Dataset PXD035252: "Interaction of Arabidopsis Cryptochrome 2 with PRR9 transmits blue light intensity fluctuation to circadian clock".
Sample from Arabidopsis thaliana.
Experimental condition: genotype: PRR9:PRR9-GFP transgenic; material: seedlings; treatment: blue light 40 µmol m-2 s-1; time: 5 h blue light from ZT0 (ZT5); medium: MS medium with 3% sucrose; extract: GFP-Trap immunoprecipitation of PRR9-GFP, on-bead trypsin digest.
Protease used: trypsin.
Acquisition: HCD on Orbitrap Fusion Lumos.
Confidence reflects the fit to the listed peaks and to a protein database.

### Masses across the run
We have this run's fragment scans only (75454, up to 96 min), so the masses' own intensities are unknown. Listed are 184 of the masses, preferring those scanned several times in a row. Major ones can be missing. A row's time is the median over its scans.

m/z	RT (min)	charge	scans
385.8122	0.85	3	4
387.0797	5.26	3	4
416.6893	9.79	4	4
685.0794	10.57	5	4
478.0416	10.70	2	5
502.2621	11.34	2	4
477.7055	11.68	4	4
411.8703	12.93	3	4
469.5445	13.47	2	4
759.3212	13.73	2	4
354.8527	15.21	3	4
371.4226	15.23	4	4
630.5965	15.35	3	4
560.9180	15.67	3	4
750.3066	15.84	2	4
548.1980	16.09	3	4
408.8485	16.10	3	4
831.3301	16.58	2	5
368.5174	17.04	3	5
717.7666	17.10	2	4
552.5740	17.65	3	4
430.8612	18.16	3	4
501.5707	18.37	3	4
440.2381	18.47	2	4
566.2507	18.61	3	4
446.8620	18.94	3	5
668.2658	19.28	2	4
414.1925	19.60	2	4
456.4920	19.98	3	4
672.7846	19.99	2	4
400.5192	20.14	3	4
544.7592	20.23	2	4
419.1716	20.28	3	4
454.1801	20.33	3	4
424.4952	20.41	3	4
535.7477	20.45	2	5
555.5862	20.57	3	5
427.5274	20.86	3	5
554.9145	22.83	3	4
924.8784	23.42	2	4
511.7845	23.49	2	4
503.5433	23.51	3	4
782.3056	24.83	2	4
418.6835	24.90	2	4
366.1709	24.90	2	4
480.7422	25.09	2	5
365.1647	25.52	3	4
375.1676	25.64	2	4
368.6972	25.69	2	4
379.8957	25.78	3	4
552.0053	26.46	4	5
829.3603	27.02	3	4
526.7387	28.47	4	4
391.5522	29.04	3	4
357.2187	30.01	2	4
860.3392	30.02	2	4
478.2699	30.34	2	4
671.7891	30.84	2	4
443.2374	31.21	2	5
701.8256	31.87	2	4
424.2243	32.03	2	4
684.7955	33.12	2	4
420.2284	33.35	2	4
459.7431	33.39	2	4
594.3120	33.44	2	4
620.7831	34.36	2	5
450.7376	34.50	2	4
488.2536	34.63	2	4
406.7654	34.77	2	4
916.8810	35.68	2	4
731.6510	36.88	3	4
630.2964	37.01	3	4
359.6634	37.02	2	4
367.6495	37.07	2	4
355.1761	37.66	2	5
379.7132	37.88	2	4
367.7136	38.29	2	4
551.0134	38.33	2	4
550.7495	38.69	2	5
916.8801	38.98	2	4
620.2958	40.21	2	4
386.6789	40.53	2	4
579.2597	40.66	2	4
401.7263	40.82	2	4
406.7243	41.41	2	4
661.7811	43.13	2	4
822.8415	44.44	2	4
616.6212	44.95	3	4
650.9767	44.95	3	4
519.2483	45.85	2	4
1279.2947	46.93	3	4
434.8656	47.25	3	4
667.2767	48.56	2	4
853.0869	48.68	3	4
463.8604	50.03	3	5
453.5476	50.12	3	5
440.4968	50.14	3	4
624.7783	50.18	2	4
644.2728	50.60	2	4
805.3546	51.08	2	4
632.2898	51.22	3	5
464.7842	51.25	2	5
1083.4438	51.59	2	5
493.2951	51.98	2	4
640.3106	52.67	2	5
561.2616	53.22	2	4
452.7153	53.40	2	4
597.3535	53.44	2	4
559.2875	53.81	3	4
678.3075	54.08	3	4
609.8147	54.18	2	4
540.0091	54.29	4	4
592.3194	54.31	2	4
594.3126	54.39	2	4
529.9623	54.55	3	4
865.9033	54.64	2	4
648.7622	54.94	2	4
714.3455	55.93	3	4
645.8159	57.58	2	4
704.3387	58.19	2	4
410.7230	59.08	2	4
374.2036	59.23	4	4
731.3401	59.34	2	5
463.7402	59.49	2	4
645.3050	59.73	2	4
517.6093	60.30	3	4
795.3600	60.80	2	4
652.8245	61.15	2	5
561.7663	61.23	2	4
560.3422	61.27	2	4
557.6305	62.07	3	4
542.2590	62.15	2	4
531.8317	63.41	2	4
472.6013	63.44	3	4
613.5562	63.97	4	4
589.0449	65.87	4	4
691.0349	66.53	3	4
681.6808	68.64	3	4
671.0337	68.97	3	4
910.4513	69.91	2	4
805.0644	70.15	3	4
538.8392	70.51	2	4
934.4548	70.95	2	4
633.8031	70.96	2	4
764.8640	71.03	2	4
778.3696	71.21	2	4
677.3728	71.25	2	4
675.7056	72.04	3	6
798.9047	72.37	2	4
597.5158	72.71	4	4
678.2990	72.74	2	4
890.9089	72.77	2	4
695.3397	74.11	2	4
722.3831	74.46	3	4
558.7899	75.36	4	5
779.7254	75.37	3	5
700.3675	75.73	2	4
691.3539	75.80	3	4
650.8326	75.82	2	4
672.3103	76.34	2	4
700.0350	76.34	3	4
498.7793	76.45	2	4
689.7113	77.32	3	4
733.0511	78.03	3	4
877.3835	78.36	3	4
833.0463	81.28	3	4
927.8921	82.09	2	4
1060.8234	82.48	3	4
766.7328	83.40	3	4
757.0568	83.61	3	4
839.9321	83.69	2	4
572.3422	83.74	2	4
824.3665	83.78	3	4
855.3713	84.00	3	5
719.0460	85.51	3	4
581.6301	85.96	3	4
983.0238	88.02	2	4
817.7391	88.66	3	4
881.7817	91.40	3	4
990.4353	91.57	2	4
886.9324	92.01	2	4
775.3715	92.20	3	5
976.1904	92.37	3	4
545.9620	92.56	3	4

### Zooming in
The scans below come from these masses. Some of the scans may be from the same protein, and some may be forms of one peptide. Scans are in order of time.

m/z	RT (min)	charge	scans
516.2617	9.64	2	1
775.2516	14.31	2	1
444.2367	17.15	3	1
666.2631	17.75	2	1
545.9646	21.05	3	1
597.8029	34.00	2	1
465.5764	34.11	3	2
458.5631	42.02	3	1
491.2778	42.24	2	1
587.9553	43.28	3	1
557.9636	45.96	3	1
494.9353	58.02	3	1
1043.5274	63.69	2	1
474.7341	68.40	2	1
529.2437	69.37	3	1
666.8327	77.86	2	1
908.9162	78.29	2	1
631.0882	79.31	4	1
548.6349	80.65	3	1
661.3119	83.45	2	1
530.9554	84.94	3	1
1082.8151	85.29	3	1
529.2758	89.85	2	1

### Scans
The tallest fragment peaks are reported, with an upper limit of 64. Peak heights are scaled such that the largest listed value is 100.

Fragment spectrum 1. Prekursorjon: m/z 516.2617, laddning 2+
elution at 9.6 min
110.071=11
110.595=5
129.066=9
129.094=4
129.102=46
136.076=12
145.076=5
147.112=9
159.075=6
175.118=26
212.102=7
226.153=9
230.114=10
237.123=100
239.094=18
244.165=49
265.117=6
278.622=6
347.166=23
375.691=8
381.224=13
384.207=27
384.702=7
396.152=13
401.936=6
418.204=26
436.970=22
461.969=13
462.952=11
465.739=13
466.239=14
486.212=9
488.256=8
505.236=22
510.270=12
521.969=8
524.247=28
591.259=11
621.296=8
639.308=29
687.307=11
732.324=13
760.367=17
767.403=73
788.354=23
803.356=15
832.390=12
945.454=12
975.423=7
Annotation:
- y1, 147.11
- y2, 244.17
- y3, 381.22
- y4, 510.27
- y5, 639.31
- y6, 767.40
- y6²⁺, 384.21
- y7²⁺, 465.74
- b2, 265.12
- b6, 788.35
- y1-H2O, 129.10
- y2-H2O, 226.15
- y5-H2O, 621.30
- y6-NH3²⁺, 375.69
- a2, 237.12
- internal-EEH, 396.15
- internal-KEEH, 524.25
- immonium H, 110.07
- immonium Y, 136.08
- y7²⁺ iso1, 466.24
Suggested sequence: TYKEEHPK
Confidence: 99%
Could also be: nothing close

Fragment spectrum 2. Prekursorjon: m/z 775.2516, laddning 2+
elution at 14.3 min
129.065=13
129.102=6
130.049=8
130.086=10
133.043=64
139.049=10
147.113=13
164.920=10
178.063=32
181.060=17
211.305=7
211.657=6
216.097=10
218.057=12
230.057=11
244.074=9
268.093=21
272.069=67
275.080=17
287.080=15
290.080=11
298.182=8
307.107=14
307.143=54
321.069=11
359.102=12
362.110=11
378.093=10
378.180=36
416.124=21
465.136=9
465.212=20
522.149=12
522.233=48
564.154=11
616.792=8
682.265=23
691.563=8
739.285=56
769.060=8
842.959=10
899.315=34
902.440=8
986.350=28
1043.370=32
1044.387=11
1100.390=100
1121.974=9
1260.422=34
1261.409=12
Annotation:
- y1, 147.11
- y2, 307.14
- y3, 378.18
- y4, 465.21
- y5, 522.23
- y6, 682.27
- y7, 739.29
- y8, 899.32
- y9, 986.35
- y10, 1043.37
- y11, 1100.39
- y12, 1260.42
- b1, 130.05
- b2, 290.08
- b5, 564.15
- y1-H2O, 129.10
- y1-NH3, 130.09
- b2-H2O, 272.07
- internal-GSA, 216.10
- internal-C[Carbamidomethyl]G, 218.06
- internal-C[Carbamidomethyl]GG, 275.08
- internal-C[Carbamidomethyl]C[Carbamidomethyl], 321.07
- internal-C[Carbamidomethyl]GGS, 362.11
- internal-C[Carbamidomethyl]C[Carbamidomethyl]G, 378.09
- immonium C(cam), 133.04
Suggested sequence: [Acetyl]-SC[Carbamidomethyl]C[Carbamidomethyl]GGSC[Carbamidomethyl]GC[Carbamidomethyl]GSAC[Carbamidomethyl]K
Confidence: 99%
Could also be: nothing close

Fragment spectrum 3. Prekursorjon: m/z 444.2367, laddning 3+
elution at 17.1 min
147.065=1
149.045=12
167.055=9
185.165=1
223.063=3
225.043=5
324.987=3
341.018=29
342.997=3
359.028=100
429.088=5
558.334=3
Annotation:
- y5, 558.33
- a2, 185.17
Suggested sequence: VLSTEQDPSAKR
Confidence: 60%
Could also be: nothing close

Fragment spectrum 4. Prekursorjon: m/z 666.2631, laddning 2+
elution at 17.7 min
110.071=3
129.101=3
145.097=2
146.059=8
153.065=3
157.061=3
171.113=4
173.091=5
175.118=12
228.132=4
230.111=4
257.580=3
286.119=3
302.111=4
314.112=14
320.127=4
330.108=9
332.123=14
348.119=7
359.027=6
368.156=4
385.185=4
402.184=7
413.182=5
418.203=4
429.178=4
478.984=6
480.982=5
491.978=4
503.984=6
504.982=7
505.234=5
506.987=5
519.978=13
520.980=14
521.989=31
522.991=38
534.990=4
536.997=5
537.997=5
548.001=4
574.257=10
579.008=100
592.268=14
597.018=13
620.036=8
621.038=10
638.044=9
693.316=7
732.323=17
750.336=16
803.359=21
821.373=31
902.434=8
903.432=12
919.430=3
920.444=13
Annotation: no ion series assigned
Suggested sequence: no reliable match

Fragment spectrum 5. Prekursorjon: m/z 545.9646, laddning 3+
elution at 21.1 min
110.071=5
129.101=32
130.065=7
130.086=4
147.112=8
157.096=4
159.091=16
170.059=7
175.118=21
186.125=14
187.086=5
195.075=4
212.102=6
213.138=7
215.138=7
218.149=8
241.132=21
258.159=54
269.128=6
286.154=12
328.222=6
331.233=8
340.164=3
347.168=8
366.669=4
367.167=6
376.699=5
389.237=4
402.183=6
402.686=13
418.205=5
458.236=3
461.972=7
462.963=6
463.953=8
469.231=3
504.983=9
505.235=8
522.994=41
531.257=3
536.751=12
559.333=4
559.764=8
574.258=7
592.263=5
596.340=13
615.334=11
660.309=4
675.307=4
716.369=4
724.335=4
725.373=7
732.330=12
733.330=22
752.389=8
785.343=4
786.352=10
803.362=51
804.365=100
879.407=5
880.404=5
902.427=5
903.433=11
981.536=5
Annotation:
- y1, 147.11
- y3, 389.24
- y5, 615.33
- y6, 752.39
- y6²⁺, 376.70
- y8, 981.54
- y10²⁺, 596.34
- y12²⁺, 725.37
- b2, 186.13
- y1-H2O, 129.10
- y1-NH3, 130.09
- y12-H2O²⁺, 716.37
- immonium H, 110.07
Suggested sequence: GKEEPITKHPELEK with an M+1 precursor
Confidence: 90%
Could also be: nothing close

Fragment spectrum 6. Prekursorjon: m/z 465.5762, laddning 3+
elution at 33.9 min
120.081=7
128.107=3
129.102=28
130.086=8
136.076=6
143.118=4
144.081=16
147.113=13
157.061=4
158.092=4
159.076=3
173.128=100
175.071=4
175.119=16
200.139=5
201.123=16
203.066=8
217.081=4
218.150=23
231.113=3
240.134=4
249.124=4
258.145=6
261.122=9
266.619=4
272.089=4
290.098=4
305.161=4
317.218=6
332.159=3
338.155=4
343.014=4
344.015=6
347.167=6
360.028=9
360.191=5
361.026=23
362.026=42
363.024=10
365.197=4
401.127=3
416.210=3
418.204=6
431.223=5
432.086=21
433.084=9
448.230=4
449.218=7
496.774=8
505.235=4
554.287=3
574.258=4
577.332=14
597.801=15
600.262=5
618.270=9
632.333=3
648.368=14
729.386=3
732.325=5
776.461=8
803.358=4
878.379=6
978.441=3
Annotation:
- y1, 147.11
- y2, 218.15
- y3, 317.22
- y5, 577.33
- y6, 648.37
- y7, 776.46
- y9²⁺, 496.77
- y10²⁺, 554.29
- y11²⁺, 597.80
- b2, 201.12
- y1-H2O, 129.10
- y1-NH3, 130.09
- y2-H2O, 200.14
- b9-H2O²⁺, 449.22
- a2, 173.13
- internal-SDS-H2O, 272.09
- internal-SDS, 290.10
- internal-APY, 332.16
- internal-PYV, 360.19
- internal-SEKA, 416.21
- immonium Y, 136.08
Suggested sequence: SLSDSEKAPYVAK
Confidence: 99%
Could also be: nothing close

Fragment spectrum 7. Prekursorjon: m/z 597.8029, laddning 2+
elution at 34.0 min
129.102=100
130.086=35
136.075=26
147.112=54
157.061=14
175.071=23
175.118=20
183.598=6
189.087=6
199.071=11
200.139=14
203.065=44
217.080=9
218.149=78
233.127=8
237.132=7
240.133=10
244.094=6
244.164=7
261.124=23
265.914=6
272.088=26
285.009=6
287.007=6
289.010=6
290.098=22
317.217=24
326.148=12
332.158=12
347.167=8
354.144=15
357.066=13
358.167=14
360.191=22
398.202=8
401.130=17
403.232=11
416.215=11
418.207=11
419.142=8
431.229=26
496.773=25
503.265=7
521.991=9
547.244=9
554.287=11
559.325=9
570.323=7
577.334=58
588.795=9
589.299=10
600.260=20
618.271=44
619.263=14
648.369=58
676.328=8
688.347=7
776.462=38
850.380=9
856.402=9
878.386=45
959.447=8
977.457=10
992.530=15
Against scan 6, the neutral mass is about 200.12 Da lighter. Recurring here: scan 6's y1, y2, y3, y5, y6, y7, y9²⁺ and y10²⁺.
Annotation:
- y1, 147.11
- y2, 218.15
- y3, 317.22
- y5, 577.33
- y6, 648.37
- y7, 776.46
- y9, 992.53
- y9²⁺, 496.77
- y10²⁺, 554.29
- b2, 203.07
- b3, 290.10
- b4, 419.14
- b6, 618.27
- b7²⁺, 358.17
- b8, 878.39
- b9, 977.46
- y1-H2O, 129.10
- y1-NH3, 130.09
- y2-H2O, 200.14
- b3-H2O, 272.09
- b4-H2O, 401.13
- b6-H2O, 600.26
- b9-H2O, 959.45
- a2, 175.07
- prec-H2O²⁺, 588.80
- internal-SE-CO, 189.09
- internal-SE-H2O, 199.07
- internal-SE, 217.08
- internal-PY-CO, 233.13
- internal-PY, 261.12
- internal-APY, 332.16
- internal-PYV, 360.19
- internal-SEKA, 416.22
- internal-APYV, 431.23
- immonium Y, 136.08
- prec-H2O²⁺ iso1, 589.30
Suggested sequence: SDSEKAPYVAK
Confidence: 99%
Could also be: nothing close

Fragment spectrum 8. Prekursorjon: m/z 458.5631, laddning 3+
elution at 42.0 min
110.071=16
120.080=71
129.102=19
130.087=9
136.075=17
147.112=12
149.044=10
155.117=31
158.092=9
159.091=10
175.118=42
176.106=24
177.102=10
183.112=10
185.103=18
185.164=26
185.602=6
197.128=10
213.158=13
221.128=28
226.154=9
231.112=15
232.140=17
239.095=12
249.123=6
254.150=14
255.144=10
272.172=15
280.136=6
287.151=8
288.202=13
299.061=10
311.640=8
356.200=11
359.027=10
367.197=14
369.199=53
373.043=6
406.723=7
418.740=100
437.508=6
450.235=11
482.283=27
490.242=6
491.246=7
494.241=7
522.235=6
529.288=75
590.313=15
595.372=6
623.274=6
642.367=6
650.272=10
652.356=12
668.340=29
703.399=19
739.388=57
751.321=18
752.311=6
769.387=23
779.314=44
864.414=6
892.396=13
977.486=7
Annotation:
- y1, 175.12
- y2, 232.14
- y3, 369.20
- y3²⁺, 185.10
- y4, 482.28
- y5, 595.37
- b3, 490.24
- b4, 650.27
- b5, 779.31
- b6, 892.40
- y1-NH3, 158.09
- b2-NH3, 287.15
- b7-H2O²⁺, 494.24
- a5, 751.32
- immonium H, 110.07
- immonium F, 120.08
- y3²⁺ iso1, 185.60
Suggested sequence: FRE[Carbamidomethyl]C[Carbamidomethyl]ELIHGR
Confidence: 45%
Could also be: [Carbamidomethyl]-FREC[Carbamidomethyl]ELIHGR (prob. 25%)
Positional isomers that this scan does not fully resolve.

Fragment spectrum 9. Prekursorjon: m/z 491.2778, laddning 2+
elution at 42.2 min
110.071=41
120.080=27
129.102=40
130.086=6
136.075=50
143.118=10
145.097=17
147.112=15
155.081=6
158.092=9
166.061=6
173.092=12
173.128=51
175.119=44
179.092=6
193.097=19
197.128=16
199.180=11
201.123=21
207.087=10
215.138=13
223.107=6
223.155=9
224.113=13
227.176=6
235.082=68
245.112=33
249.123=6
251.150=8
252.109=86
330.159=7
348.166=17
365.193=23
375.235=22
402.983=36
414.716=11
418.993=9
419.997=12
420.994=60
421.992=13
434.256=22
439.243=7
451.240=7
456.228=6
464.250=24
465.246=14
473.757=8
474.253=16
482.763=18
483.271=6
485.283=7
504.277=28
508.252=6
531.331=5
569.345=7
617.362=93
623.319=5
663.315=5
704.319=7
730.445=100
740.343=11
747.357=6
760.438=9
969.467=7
Annotation:
- y1, 175.12
- y3, 375.24
- y4, 504.28
- y5, 617.36
- y6, 730.45
- y7²⁺, 434.26
- b2, 252.11
- b3, 365.19
- y1-NH3, 158.09
- b2-NH3, 235.08
- b3-NH3, 348.17
- a2, 224.11
- prec-NH3²⁺, 482.76
- internal-SL-CO, 173.13
- internal-LI-CO, 199.18
- internal-SL, 201.12
- internal-HL-CO, 223.16
- internal-LI, 227.18
- internal-HL, 251.15
- immonium H, 110.07
Suggested sequence: NHLIESLR
Confidence: 99%
Could also be: nothing close

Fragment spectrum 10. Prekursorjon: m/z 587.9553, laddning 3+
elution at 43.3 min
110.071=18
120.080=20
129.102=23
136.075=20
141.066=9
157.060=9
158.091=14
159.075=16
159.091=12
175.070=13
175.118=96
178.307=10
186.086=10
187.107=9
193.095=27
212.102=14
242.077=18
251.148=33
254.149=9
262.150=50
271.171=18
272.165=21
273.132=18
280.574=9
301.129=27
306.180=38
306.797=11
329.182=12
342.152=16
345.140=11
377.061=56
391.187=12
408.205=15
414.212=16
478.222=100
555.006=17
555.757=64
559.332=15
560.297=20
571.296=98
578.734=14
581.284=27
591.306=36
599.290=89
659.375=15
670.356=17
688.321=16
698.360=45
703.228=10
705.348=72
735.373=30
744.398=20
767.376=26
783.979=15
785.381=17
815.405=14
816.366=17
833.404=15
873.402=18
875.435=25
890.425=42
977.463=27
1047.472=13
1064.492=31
Annotation:
- y1, 175.12
- y2, 262.15
- y3, 391.19
- y4, 478.22
- y5, 591.31
- y6, 705.35
- y7, 833.40
- y8, 890.43
- y9, 977.46
- y10, 1064.49
- b2, 251.15
- b6, 599.29
- b7, 698.36
- b8, 785.38
- y1-NH3, 158.09
- y6-NH3, 688.32
- y7-H2O, 815.41
- y7-H2O²⁺, 408.21
- y8-NH3, 873.40
- y10-NH3, 1047.47
- y16-NH3²⁺, 816.37
- b6-H2O, 581.28
- b8-H2O, 767.38
- a6, 571.30
- internal-SS-H2O, 157.06
- internal-SS, 175.07
- internal-GQ, 186.09
- internal-VS, 187.11
- immonium H, 110.07
- immonium F, 120.08
Suggested sequence: LHGGSFVSSGQNLSESR
Confidence: 99%
Could also be: nothing close

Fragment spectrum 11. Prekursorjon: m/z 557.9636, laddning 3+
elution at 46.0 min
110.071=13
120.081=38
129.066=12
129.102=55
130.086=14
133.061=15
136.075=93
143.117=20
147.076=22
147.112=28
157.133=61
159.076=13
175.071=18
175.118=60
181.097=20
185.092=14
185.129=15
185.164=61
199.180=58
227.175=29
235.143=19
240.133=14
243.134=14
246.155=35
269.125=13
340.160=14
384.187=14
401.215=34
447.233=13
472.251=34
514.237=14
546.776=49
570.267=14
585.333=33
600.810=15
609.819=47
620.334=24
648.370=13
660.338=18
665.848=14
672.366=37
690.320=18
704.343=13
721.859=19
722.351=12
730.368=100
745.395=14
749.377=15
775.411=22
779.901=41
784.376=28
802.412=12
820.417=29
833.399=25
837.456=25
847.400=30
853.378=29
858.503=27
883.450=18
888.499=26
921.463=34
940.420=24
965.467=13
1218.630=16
Annotation:
- y1, 175.12
- y3, 401.22
- y4, 472.25
- y5, 585.33
- y6, 672.37
- y11²⁺, 665.85
- y12²⁺, 730.37
- y13²⁺, 779.90
- b7, 837.46
- y3-NH3, 384.19
- y12-NH3²⁺, 721.86
- a2, 185.16
- internal-PQN, 340.16
- immonium Y, 136.08
Suggested sequence: LVERPQNYSLAPER
Confidence: 99%
Could also be: nothing close

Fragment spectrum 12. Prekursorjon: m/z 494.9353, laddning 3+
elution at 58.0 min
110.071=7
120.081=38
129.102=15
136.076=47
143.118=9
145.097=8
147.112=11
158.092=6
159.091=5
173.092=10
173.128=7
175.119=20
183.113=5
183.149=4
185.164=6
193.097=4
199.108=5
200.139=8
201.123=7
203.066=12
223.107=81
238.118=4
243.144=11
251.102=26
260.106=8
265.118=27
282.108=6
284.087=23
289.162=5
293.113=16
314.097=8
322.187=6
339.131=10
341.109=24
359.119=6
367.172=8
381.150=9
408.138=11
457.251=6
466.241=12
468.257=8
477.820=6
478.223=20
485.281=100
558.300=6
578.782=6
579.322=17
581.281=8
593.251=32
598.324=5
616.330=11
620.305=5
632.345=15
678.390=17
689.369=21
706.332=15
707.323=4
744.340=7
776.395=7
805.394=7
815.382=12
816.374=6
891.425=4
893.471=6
Annotation:
- y1, 175.12
- y4, 478.22
- y5, 593.25
- y6, 706.33
- y7, 805.39
- b4, 367.17
- b5, 466.24
- b6, 579.32
- b7, 678.39
- y1-NH3, 158.09
- immonium H, 110.07
Suggested sequence: GTHAVIVVIDSTDR
Confidence: 99%
Could also be: nothing close

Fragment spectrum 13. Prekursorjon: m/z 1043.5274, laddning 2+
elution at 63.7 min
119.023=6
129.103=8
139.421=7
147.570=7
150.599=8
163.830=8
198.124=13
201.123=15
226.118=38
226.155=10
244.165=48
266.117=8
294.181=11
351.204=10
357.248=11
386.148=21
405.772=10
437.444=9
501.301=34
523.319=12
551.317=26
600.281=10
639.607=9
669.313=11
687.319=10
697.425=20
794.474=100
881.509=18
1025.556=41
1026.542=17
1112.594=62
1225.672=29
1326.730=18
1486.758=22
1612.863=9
Annotation:
- y2, 244.17
- y3, 357.25
- y5, 501.30
- y7, 697.43
- y8, 794.47
- y9, 881.51
- y11, 1025.56
- y12, 1112.59
- y13, 1225.67
- y14, 1326.73
- y15, 1486.76
- b2, 201.12
- y1-H2O, 129.10
- y2-H2O, 226.16
- internal-PQ-CO, 198.12
- internal-PQ, 226.12
- internal-PPV, 294.18
- internal-PPVG, 351.20
- internal-PQC[Carbamidomethyl], 386.15
- internal-PPVGSL, 551.32
- internal-PQC[Carbamidomethyl]TL, 600.28
Suggested sequence: LSSSPQC[Carbamidomethyl]TLSGSSPPVGSLPK
Confidence: 99%
Could also be: nothing close

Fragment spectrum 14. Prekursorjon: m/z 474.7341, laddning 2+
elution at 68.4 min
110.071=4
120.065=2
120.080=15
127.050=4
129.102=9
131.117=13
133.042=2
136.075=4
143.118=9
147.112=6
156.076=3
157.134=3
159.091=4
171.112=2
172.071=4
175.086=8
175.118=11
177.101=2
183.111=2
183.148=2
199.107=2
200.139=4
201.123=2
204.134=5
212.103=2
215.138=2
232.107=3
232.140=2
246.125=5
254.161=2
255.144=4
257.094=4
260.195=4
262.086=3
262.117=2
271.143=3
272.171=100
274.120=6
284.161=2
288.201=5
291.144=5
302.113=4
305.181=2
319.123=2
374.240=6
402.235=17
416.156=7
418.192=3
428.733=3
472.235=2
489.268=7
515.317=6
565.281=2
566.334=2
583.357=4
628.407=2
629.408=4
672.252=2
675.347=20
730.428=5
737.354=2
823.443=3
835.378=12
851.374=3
Annotation:
- y1, 147.11
- y2, 260.20
- y3, 374.24
- y4, 489.27
- y5, 675.35
- y6, 835.38
- y6²⁺, 418.19
- b2, 274.12
- y1-H2O, 129.10
- y4-NH3, 472.24
- b5-NH3, 672.25
- a2, 246.13
- immonium C(cam), 133.04
- immonium W, 159.09
Suggested sequence: LC[Carbamidomethyl]WDNLK
Confidence: 99%
Could also be: nothing close

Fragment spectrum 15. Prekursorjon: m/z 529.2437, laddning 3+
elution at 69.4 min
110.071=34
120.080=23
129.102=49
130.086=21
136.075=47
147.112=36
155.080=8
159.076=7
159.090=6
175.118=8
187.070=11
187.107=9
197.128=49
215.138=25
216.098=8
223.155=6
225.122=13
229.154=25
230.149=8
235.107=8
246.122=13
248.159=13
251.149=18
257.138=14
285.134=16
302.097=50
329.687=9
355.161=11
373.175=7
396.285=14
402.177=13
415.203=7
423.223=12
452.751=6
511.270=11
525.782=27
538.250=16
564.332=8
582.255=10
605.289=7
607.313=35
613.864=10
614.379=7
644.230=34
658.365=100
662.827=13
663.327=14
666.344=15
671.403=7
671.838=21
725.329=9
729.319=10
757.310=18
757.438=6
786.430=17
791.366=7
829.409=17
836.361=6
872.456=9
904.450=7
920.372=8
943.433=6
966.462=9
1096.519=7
Annotation:
- y1, 147.11
- y3, 423.22
- y4, 538.25
- y5, 666.34
- y6, 829.41
- y6²⁺, 415.20
- b2, 285.13
- b5, 644.23
- b6, 757.31
- b7, 920.37
- b9²⁺, 582.26
- y1-H2O, 129.10
- y1-NH3, 130.09
- a2, 257.14
- a6, 729.32
- immonium H, 110.07
- immonium F, 120.08
- immonium Y, 136.08
Suggested sequence: HFDEDLYKDFEK
Confidence: 99%
Could also be: nothing close
Apparently also in the isolation window: ADDVPLSWR, 2+, precursor 529.77. Ions: y1 175.12, b2 187.07, b3 302.10, y5 658.37, y6 757.44, y7 872.46

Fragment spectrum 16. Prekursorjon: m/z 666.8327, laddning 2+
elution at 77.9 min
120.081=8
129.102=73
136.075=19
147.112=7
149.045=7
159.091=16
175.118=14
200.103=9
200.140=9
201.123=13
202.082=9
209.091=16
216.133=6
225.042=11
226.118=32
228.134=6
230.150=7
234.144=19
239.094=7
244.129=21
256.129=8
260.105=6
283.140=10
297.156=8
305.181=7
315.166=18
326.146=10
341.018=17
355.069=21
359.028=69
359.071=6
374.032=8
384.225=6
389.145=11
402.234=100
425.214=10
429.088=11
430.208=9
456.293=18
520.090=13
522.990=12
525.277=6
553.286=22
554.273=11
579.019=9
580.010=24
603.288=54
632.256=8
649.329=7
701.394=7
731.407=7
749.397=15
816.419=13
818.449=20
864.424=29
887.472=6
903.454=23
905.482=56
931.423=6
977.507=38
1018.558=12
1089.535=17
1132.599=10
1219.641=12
Annotation:
- y1, 147.11
- y2, 234.14
- y3, 305.18
- y4, 402.23
- y6, 701.39
- y7, 816.42
- y8, 903.45
- y9, 1089.54
- b2, 244.13
- b3, 430.21
- b7, 931.42
- y1-H2O, 129.10
- y4-H2O, 384.23
- b2-H2O, 226.12
- a2, 216.13
- internal-PAS, 256.13
- internal-WSD, 389.15
- immonium W, 159.09
Suggested sequence: DKWSDWIPASK
Confidence: 99%
Could also be: nothing close
Apparently also in the isolation window: ISNLSSQFPALR, 2+, precursor 666.87. Ions: y1 175.12, b2 201.12, b3 315.17, y4 456.29, y7 818.45, y8 905.48, y9 1018.56, y11 1219.64

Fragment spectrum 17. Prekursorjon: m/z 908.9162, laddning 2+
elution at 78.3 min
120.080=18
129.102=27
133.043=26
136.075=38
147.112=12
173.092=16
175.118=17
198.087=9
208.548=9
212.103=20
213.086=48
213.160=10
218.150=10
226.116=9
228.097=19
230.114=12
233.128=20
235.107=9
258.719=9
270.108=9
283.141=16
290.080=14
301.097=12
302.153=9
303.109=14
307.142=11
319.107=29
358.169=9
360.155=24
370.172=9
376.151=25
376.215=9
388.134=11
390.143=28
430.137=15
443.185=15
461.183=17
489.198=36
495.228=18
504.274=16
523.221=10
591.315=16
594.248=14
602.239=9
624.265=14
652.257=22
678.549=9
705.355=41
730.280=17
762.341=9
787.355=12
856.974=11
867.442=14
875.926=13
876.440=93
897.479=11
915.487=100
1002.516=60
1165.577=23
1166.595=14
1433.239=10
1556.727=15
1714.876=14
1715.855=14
Annotation:
- y1, 147.11
- y2, 218.15
- y4, 376.22
- y6, 504.27
- y7, 591.32
- y9, 705.36
- y11, 915.49
- y12, 1002.52
- y13, 1165.58
- y16, 1556.73
- b3, 376.15
- b4, 523.22
- b5, 652.26
- y1-H2O, 129.10
- y11-H2O, 897.48
- a2, 233.13
- a5, 624.27
- internal-AGT-H2O, 212.10
- internal-AGT, 230.11
- internal-PDF, 360.16
- internal-PDFE, 489.20
- immonium F, 120.08
- immonium Y, 136.08
Suggested sequence: YPDFEYSPLGGSGAGTAK
Confidence: 90%
Could also be: nothing close

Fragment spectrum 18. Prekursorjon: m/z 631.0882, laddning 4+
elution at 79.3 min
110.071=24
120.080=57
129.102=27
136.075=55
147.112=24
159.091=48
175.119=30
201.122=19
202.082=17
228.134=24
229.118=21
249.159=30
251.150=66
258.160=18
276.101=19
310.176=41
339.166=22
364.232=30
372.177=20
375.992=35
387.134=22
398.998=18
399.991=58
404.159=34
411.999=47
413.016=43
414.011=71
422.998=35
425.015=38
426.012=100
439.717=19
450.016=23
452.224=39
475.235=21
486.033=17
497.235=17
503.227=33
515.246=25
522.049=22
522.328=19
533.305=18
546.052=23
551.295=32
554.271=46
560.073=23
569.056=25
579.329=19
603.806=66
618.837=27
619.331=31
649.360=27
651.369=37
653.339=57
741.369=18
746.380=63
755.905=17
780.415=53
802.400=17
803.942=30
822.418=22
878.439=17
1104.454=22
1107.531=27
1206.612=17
Annotation:
- y1, 147.11
- y2, 310.18
- y4, 522.33
- y5, 651.37
- y6, 780.42
- y11²⁺, 618.84
- b2, 251.15
- b3, 364.23
- b6, 649.36
- y1-H2O, 129.10
- y16-H2O²⁺, 878.44
- b15-H2O²⁺, 755.91
- internal-EEL, 372.18
- immonium H, 110.07
- immonium Y, 136.08
Suggested sequence: LHLGEVVTTHPTVGSNVEELVYK
Confidence: 90%
Could also be: nothing close

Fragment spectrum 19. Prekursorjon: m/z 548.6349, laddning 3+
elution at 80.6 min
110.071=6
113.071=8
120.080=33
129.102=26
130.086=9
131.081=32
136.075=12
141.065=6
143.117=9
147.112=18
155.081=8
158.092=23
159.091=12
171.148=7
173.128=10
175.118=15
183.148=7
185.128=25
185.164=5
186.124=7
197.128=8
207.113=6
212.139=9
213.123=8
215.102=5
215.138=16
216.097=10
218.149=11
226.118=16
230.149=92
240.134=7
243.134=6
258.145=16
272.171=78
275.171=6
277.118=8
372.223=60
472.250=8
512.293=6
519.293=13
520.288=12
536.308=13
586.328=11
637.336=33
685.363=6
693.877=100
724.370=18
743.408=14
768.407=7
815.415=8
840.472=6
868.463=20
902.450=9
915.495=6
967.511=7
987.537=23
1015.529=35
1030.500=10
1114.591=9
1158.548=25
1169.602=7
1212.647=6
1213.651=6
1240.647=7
Annotation:
- y1, 147.11
- y2, 218.15
- y3, 275.17
- y4, 372.22
- y5, 519.29
- y9²⁺, 536.31
- y11²⁺, 637.34
- y12²⁺, 693.88
- y13²⁺, 743.41
- b2, 258.15
- b11²⁺, 685.36
- y1-H2O, 129.10
- y1-NH3, 130.09
- y10-NH3, 1169.60
- b2-H2O, 240.13
- a1, 131.08
- a2, 230.15
- internal-PG, 155.08
- internal-PGA, 226.12
- internal-ISDR, 472.25
- immonium F, 120.08
- immonium W, 159.09
Suggested sequence: [Carbamidomethyl]-TVISDRPLWFPGAK
Confidence: 85%
Could also be: nothing close

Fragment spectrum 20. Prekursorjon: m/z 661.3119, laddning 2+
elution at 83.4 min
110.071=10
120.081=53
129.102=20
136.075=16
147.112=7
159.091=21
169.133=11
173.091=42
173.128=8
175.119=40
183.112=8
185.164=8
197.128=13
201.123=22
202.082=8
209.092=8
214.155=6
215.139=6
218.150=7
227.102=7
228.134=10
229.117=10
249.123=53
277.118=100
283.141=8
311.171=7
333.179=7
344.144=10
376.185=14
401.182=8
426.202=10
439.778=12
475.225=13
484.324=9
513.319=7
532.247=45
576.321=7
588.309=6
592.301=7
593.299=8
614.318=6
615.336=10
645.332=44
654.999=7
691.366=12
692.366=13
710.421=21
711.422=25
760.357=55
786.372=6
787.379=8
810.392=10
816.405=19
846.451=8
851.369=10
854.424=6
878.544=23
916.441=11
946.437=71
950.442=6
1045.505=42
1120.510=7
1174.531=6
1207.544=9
Annotation:
- y1, 175.12
- y4, 475.23
- y5, 532.25
- y6, 645.33
- y7, 760.36
- y8, 946.44
- y9, 1045.51
- b2, 277.12
- b3, 376.19
- y3-NH3, 401.18
- a2, 249.12
- internal-EV-CO, 201.12
- internal-LGG, 228.13
- internal-EV, 229.12
- immonium F, 120.08
- immonium W, 159.09
Suggested sequence: FEVWDLGGQDR
Confidence: 99%
Could also be: nothing close

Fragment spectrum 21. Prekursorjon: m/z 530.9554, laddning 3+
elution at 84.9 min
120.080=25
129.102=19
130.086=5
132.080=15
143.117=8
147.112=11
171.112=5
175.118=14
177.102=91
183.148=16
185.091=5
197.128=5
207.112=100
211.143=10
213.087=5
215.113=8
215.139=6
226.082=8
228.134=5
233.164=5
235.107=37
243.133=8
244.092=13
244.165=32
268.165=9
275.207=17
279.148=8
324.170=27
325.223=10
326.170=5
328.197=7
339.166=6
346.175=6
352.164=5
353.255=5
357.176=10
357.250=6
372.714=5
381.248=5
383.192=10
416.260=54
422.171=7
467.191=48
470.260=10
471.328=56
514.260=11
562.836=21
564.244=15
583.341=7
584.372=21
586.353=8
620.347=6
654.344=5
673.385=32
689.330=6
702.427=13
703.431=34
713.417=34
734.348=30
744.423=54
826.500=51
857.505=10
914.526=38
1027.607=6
Annotation:
- y1, 147.11
- y2, 275.21
- y4, 471.33
- y5, 586.35
- y6, 673.39
- y7, 744.42
- y7²⁺, 372.71
- y8, 857.51
- y9, 914.53
- y10, 1027.61
- y11²⁺, 562.84
- y12²⁺, 620.35
- b2, 352.16
- b3, 467.19
- b4, 564.24
- b6, 734.35
- y1-H2O, 129.10
- y1-NH3, 130.09
- y3-NH3, 357.25
- a1, 177.10
- a2, 324.17
- internal-LG-CO, 143.12
- internal-LG, 171.11
- internal-PL-CO, 183.15
- internal-DP-CO, 185.09
- internal-PV, 197.13
- internal-PL, 211.14
- internal-DP, 213.09
- internal-PLG, 268.17
- internal-PVK, 325.22
- internal-DPL, 326.17
- internal-PLGL, 381.25
- internal-DPLG, 383.19
- immonium F, 120.08
Suggested sequence: [Carbamidomethyl]-FFDPLGLASDPVKK
Confidence: 75%
Could also be: nothing close

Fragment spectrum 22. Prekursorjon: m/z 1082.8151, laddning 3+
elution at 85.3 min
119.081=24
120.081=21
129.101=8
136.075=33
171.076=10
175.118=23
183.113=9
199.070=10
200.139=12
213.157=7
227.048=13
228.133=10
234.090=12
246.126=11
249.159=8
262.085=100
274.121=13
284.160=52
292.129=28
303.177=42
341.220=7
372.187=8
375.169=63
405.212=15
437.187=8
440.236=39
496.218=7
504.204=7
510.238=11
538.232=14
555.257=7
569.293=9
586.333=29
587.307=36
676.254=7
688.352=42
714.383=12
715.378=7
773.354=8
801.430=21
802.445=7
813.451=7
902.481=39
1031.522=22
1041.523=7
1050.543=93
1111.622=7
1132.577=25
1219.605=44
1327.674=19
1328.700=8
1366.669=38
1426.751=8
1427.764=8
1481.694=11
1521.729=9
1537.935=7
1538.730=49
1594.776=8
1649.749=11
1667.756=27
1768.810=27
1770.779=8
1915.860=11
Annotation:
- y1, 175.12
- y3, 303.18
- y4, 440.24
- y5, 587.31
- y6, 688.35
- y7, 801.43
- y8, 902.48
- y9, 1031.52
- y10, 1132.58
- y11, 1219.61
- y12, 1366.67
- y13, 1481.69
- y14, 1538.73
- y15, 1667.76
- y16, 1768.81
- y17, 1915.86
- b2, 262.09
- b3, 375.17
- b4, 538.23
- y15-H2O, 1649.75
- a2, 234.09
- a4, 510.24
- internal-QV-CO, 200.14
- internal-QV, 228.13
- internal-C[Carbamidomethyl]L-CO, 246.13
- internal-C[Carbamidomethyl]L, 274.12
- internal-YQ, 292.13
- internal-LYQ, 405.21
- internal-C[Carbamidomethyl]LY, 437.19
- immonium F, 120.08
- immonium Y, 136.08
Suggested sequence: TC[Carbamidomethyl]LYQVSYGDGSFTEGDFSTETLTFHGAR
Confidence: 99%
Could also be: nothing close

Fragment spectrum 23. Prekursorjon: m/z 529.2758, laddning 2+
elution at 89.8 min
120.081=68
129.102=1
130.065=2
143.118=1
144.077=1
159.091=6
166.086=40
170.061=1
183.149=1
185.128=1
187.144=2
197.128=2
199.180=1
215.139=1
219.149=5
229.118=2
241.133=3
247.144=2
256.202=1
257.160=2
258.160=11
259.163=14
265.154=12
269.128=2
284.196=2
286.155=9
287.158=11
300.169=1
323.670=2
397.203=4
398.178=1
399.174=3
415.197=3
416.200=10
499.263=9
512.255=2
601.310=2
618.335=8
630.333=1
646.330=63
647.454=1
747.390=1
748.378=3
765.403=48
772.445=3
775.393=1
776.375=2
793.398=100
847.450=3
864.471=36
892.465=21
Annotation:
- y1, 166.09
- y2, 265.15
- y5, 630.33
- b5, 499.26
- b6, 646.33
- b6²⁺, 323.67
- b7, 793.40
- b7²⁺, 397.20
- b8, 892.47
- y2-H2O, 247.14
- b7-H2O, 775.39
- b7-NH3, 776.38
- a6, 618.34
- a7, 765.40
- a8, 864.47
- immonium F, 120.08
Suggested sequence: RPSSAFFVF
Confidence: 98%
Could also be: nothing close

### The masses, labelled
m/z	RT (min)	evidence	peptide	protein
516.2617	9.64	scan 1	TYKEEHPK	HMGB3
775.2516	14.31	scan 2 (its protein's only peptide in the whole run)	[Acetyl]-SC[Carbamidomethyl]C[Carbamidomethyl]GGSC[Carbamidomethyl]GC[Carbamidomethyl]GSAC[Carbamidomethyl]K	MT2B (rests on one peptide)
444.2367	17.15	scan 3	VLSTEQDPSAKR (uncertain)	At4g31480 (or a close relative), if the peptide is right
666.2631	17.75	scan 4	not assigned	-
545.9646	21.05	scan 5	GKEEPITKHPELEK with an M+1 precursor	LARP1A
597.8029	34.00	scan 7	SDSEKAPYVAK	HMGB3 (or a close relative)
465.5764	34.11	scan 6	SLSDSEKAPYVAK	HMGB3 (or a close relative)
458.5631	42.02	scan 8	FRE[Carbamidomethyl]C[Carbamidomethyl]ELIHGR (only a guess)	LHCB4.2 (or a close relative), if the peptide is right
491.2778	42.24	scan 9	NHLIESLR	KIN10
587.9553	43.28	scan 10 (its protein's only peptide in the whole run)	LHGGSFVSSGQNLSESR	APUM3 (rests on one peptide)
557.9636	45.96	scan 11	LVERPQNYSLAPER	At4g31480 (or a close relative)
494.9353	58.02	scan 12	GTHAVIVVIDSTDR	ADP-ribosylation factor-like protein 5 (A0A5S9XEW8)
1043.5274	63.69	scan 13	LSSSPQC[Carbamidomethyl]TLSGSSPPVGSLPK	LARP1A
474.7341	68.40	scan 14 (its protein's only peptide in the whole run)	LC[Carbamidomethyl]WDNLK	SKIP16 (rests on one peptide)
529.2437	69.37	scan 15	HFDEDLYKDFEK	LARP1A
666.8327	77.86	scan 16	DKWSDWIPASK	LARP1A
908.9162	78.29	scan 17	YPDFEYSPLGGSGAGTAK	Uncharacterized protein (A0A654GDA3)
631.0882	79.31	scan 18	LHLGEVVTTHPTVGSNVEELVYK	ADP-ribosylation factor-like protein 5 (A0A5S9XEW8)
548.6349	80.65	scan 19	[Carbamidomethyl]-TVISDRPLWFPGAK	LHCB4.2
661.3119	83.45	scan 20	FEVWDLGGQDR	ADP-ribosylation factor-like protein 5 (A0A5S9XEW8)
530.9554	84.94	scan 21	[Carbamidomethyl]-FFDPLGLASDPVKK (uncertain)	LHCB4.2, if the peptide is right
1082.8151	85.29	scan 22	TC[Carbamidomethyl]LYQVSYGDGSFTEGDFSTETLTFHGAR	F15G16.210
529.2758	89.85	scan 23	RPSSAFFVF	HMGB3

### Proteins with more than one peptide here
- Scans 1, 6, 7 and 23: 4 peptides of High mobility group B protein 3 (HMGB3, P93047). These scans cover residues 37-45, 52-59 and 76-88 of its 141 residues. 2 of the peptides could also come from a close relative.
- Scans 5, 13, 15 and 16: 4 peptides of La-related protein 1A (LARP1A, Q940X9). These scans cover residues 353-363, 632-652, 750-761 and 786-799 of its 826 residues.
- Scans 12, 18 and 20: 3 peptides of ADP-ribosylation factor-like protein 5 (AN1_LOCUS13750, A0A5S9XEW8). These scans cover residues 66-88, 92-102 and 113-126 of its 212 residues.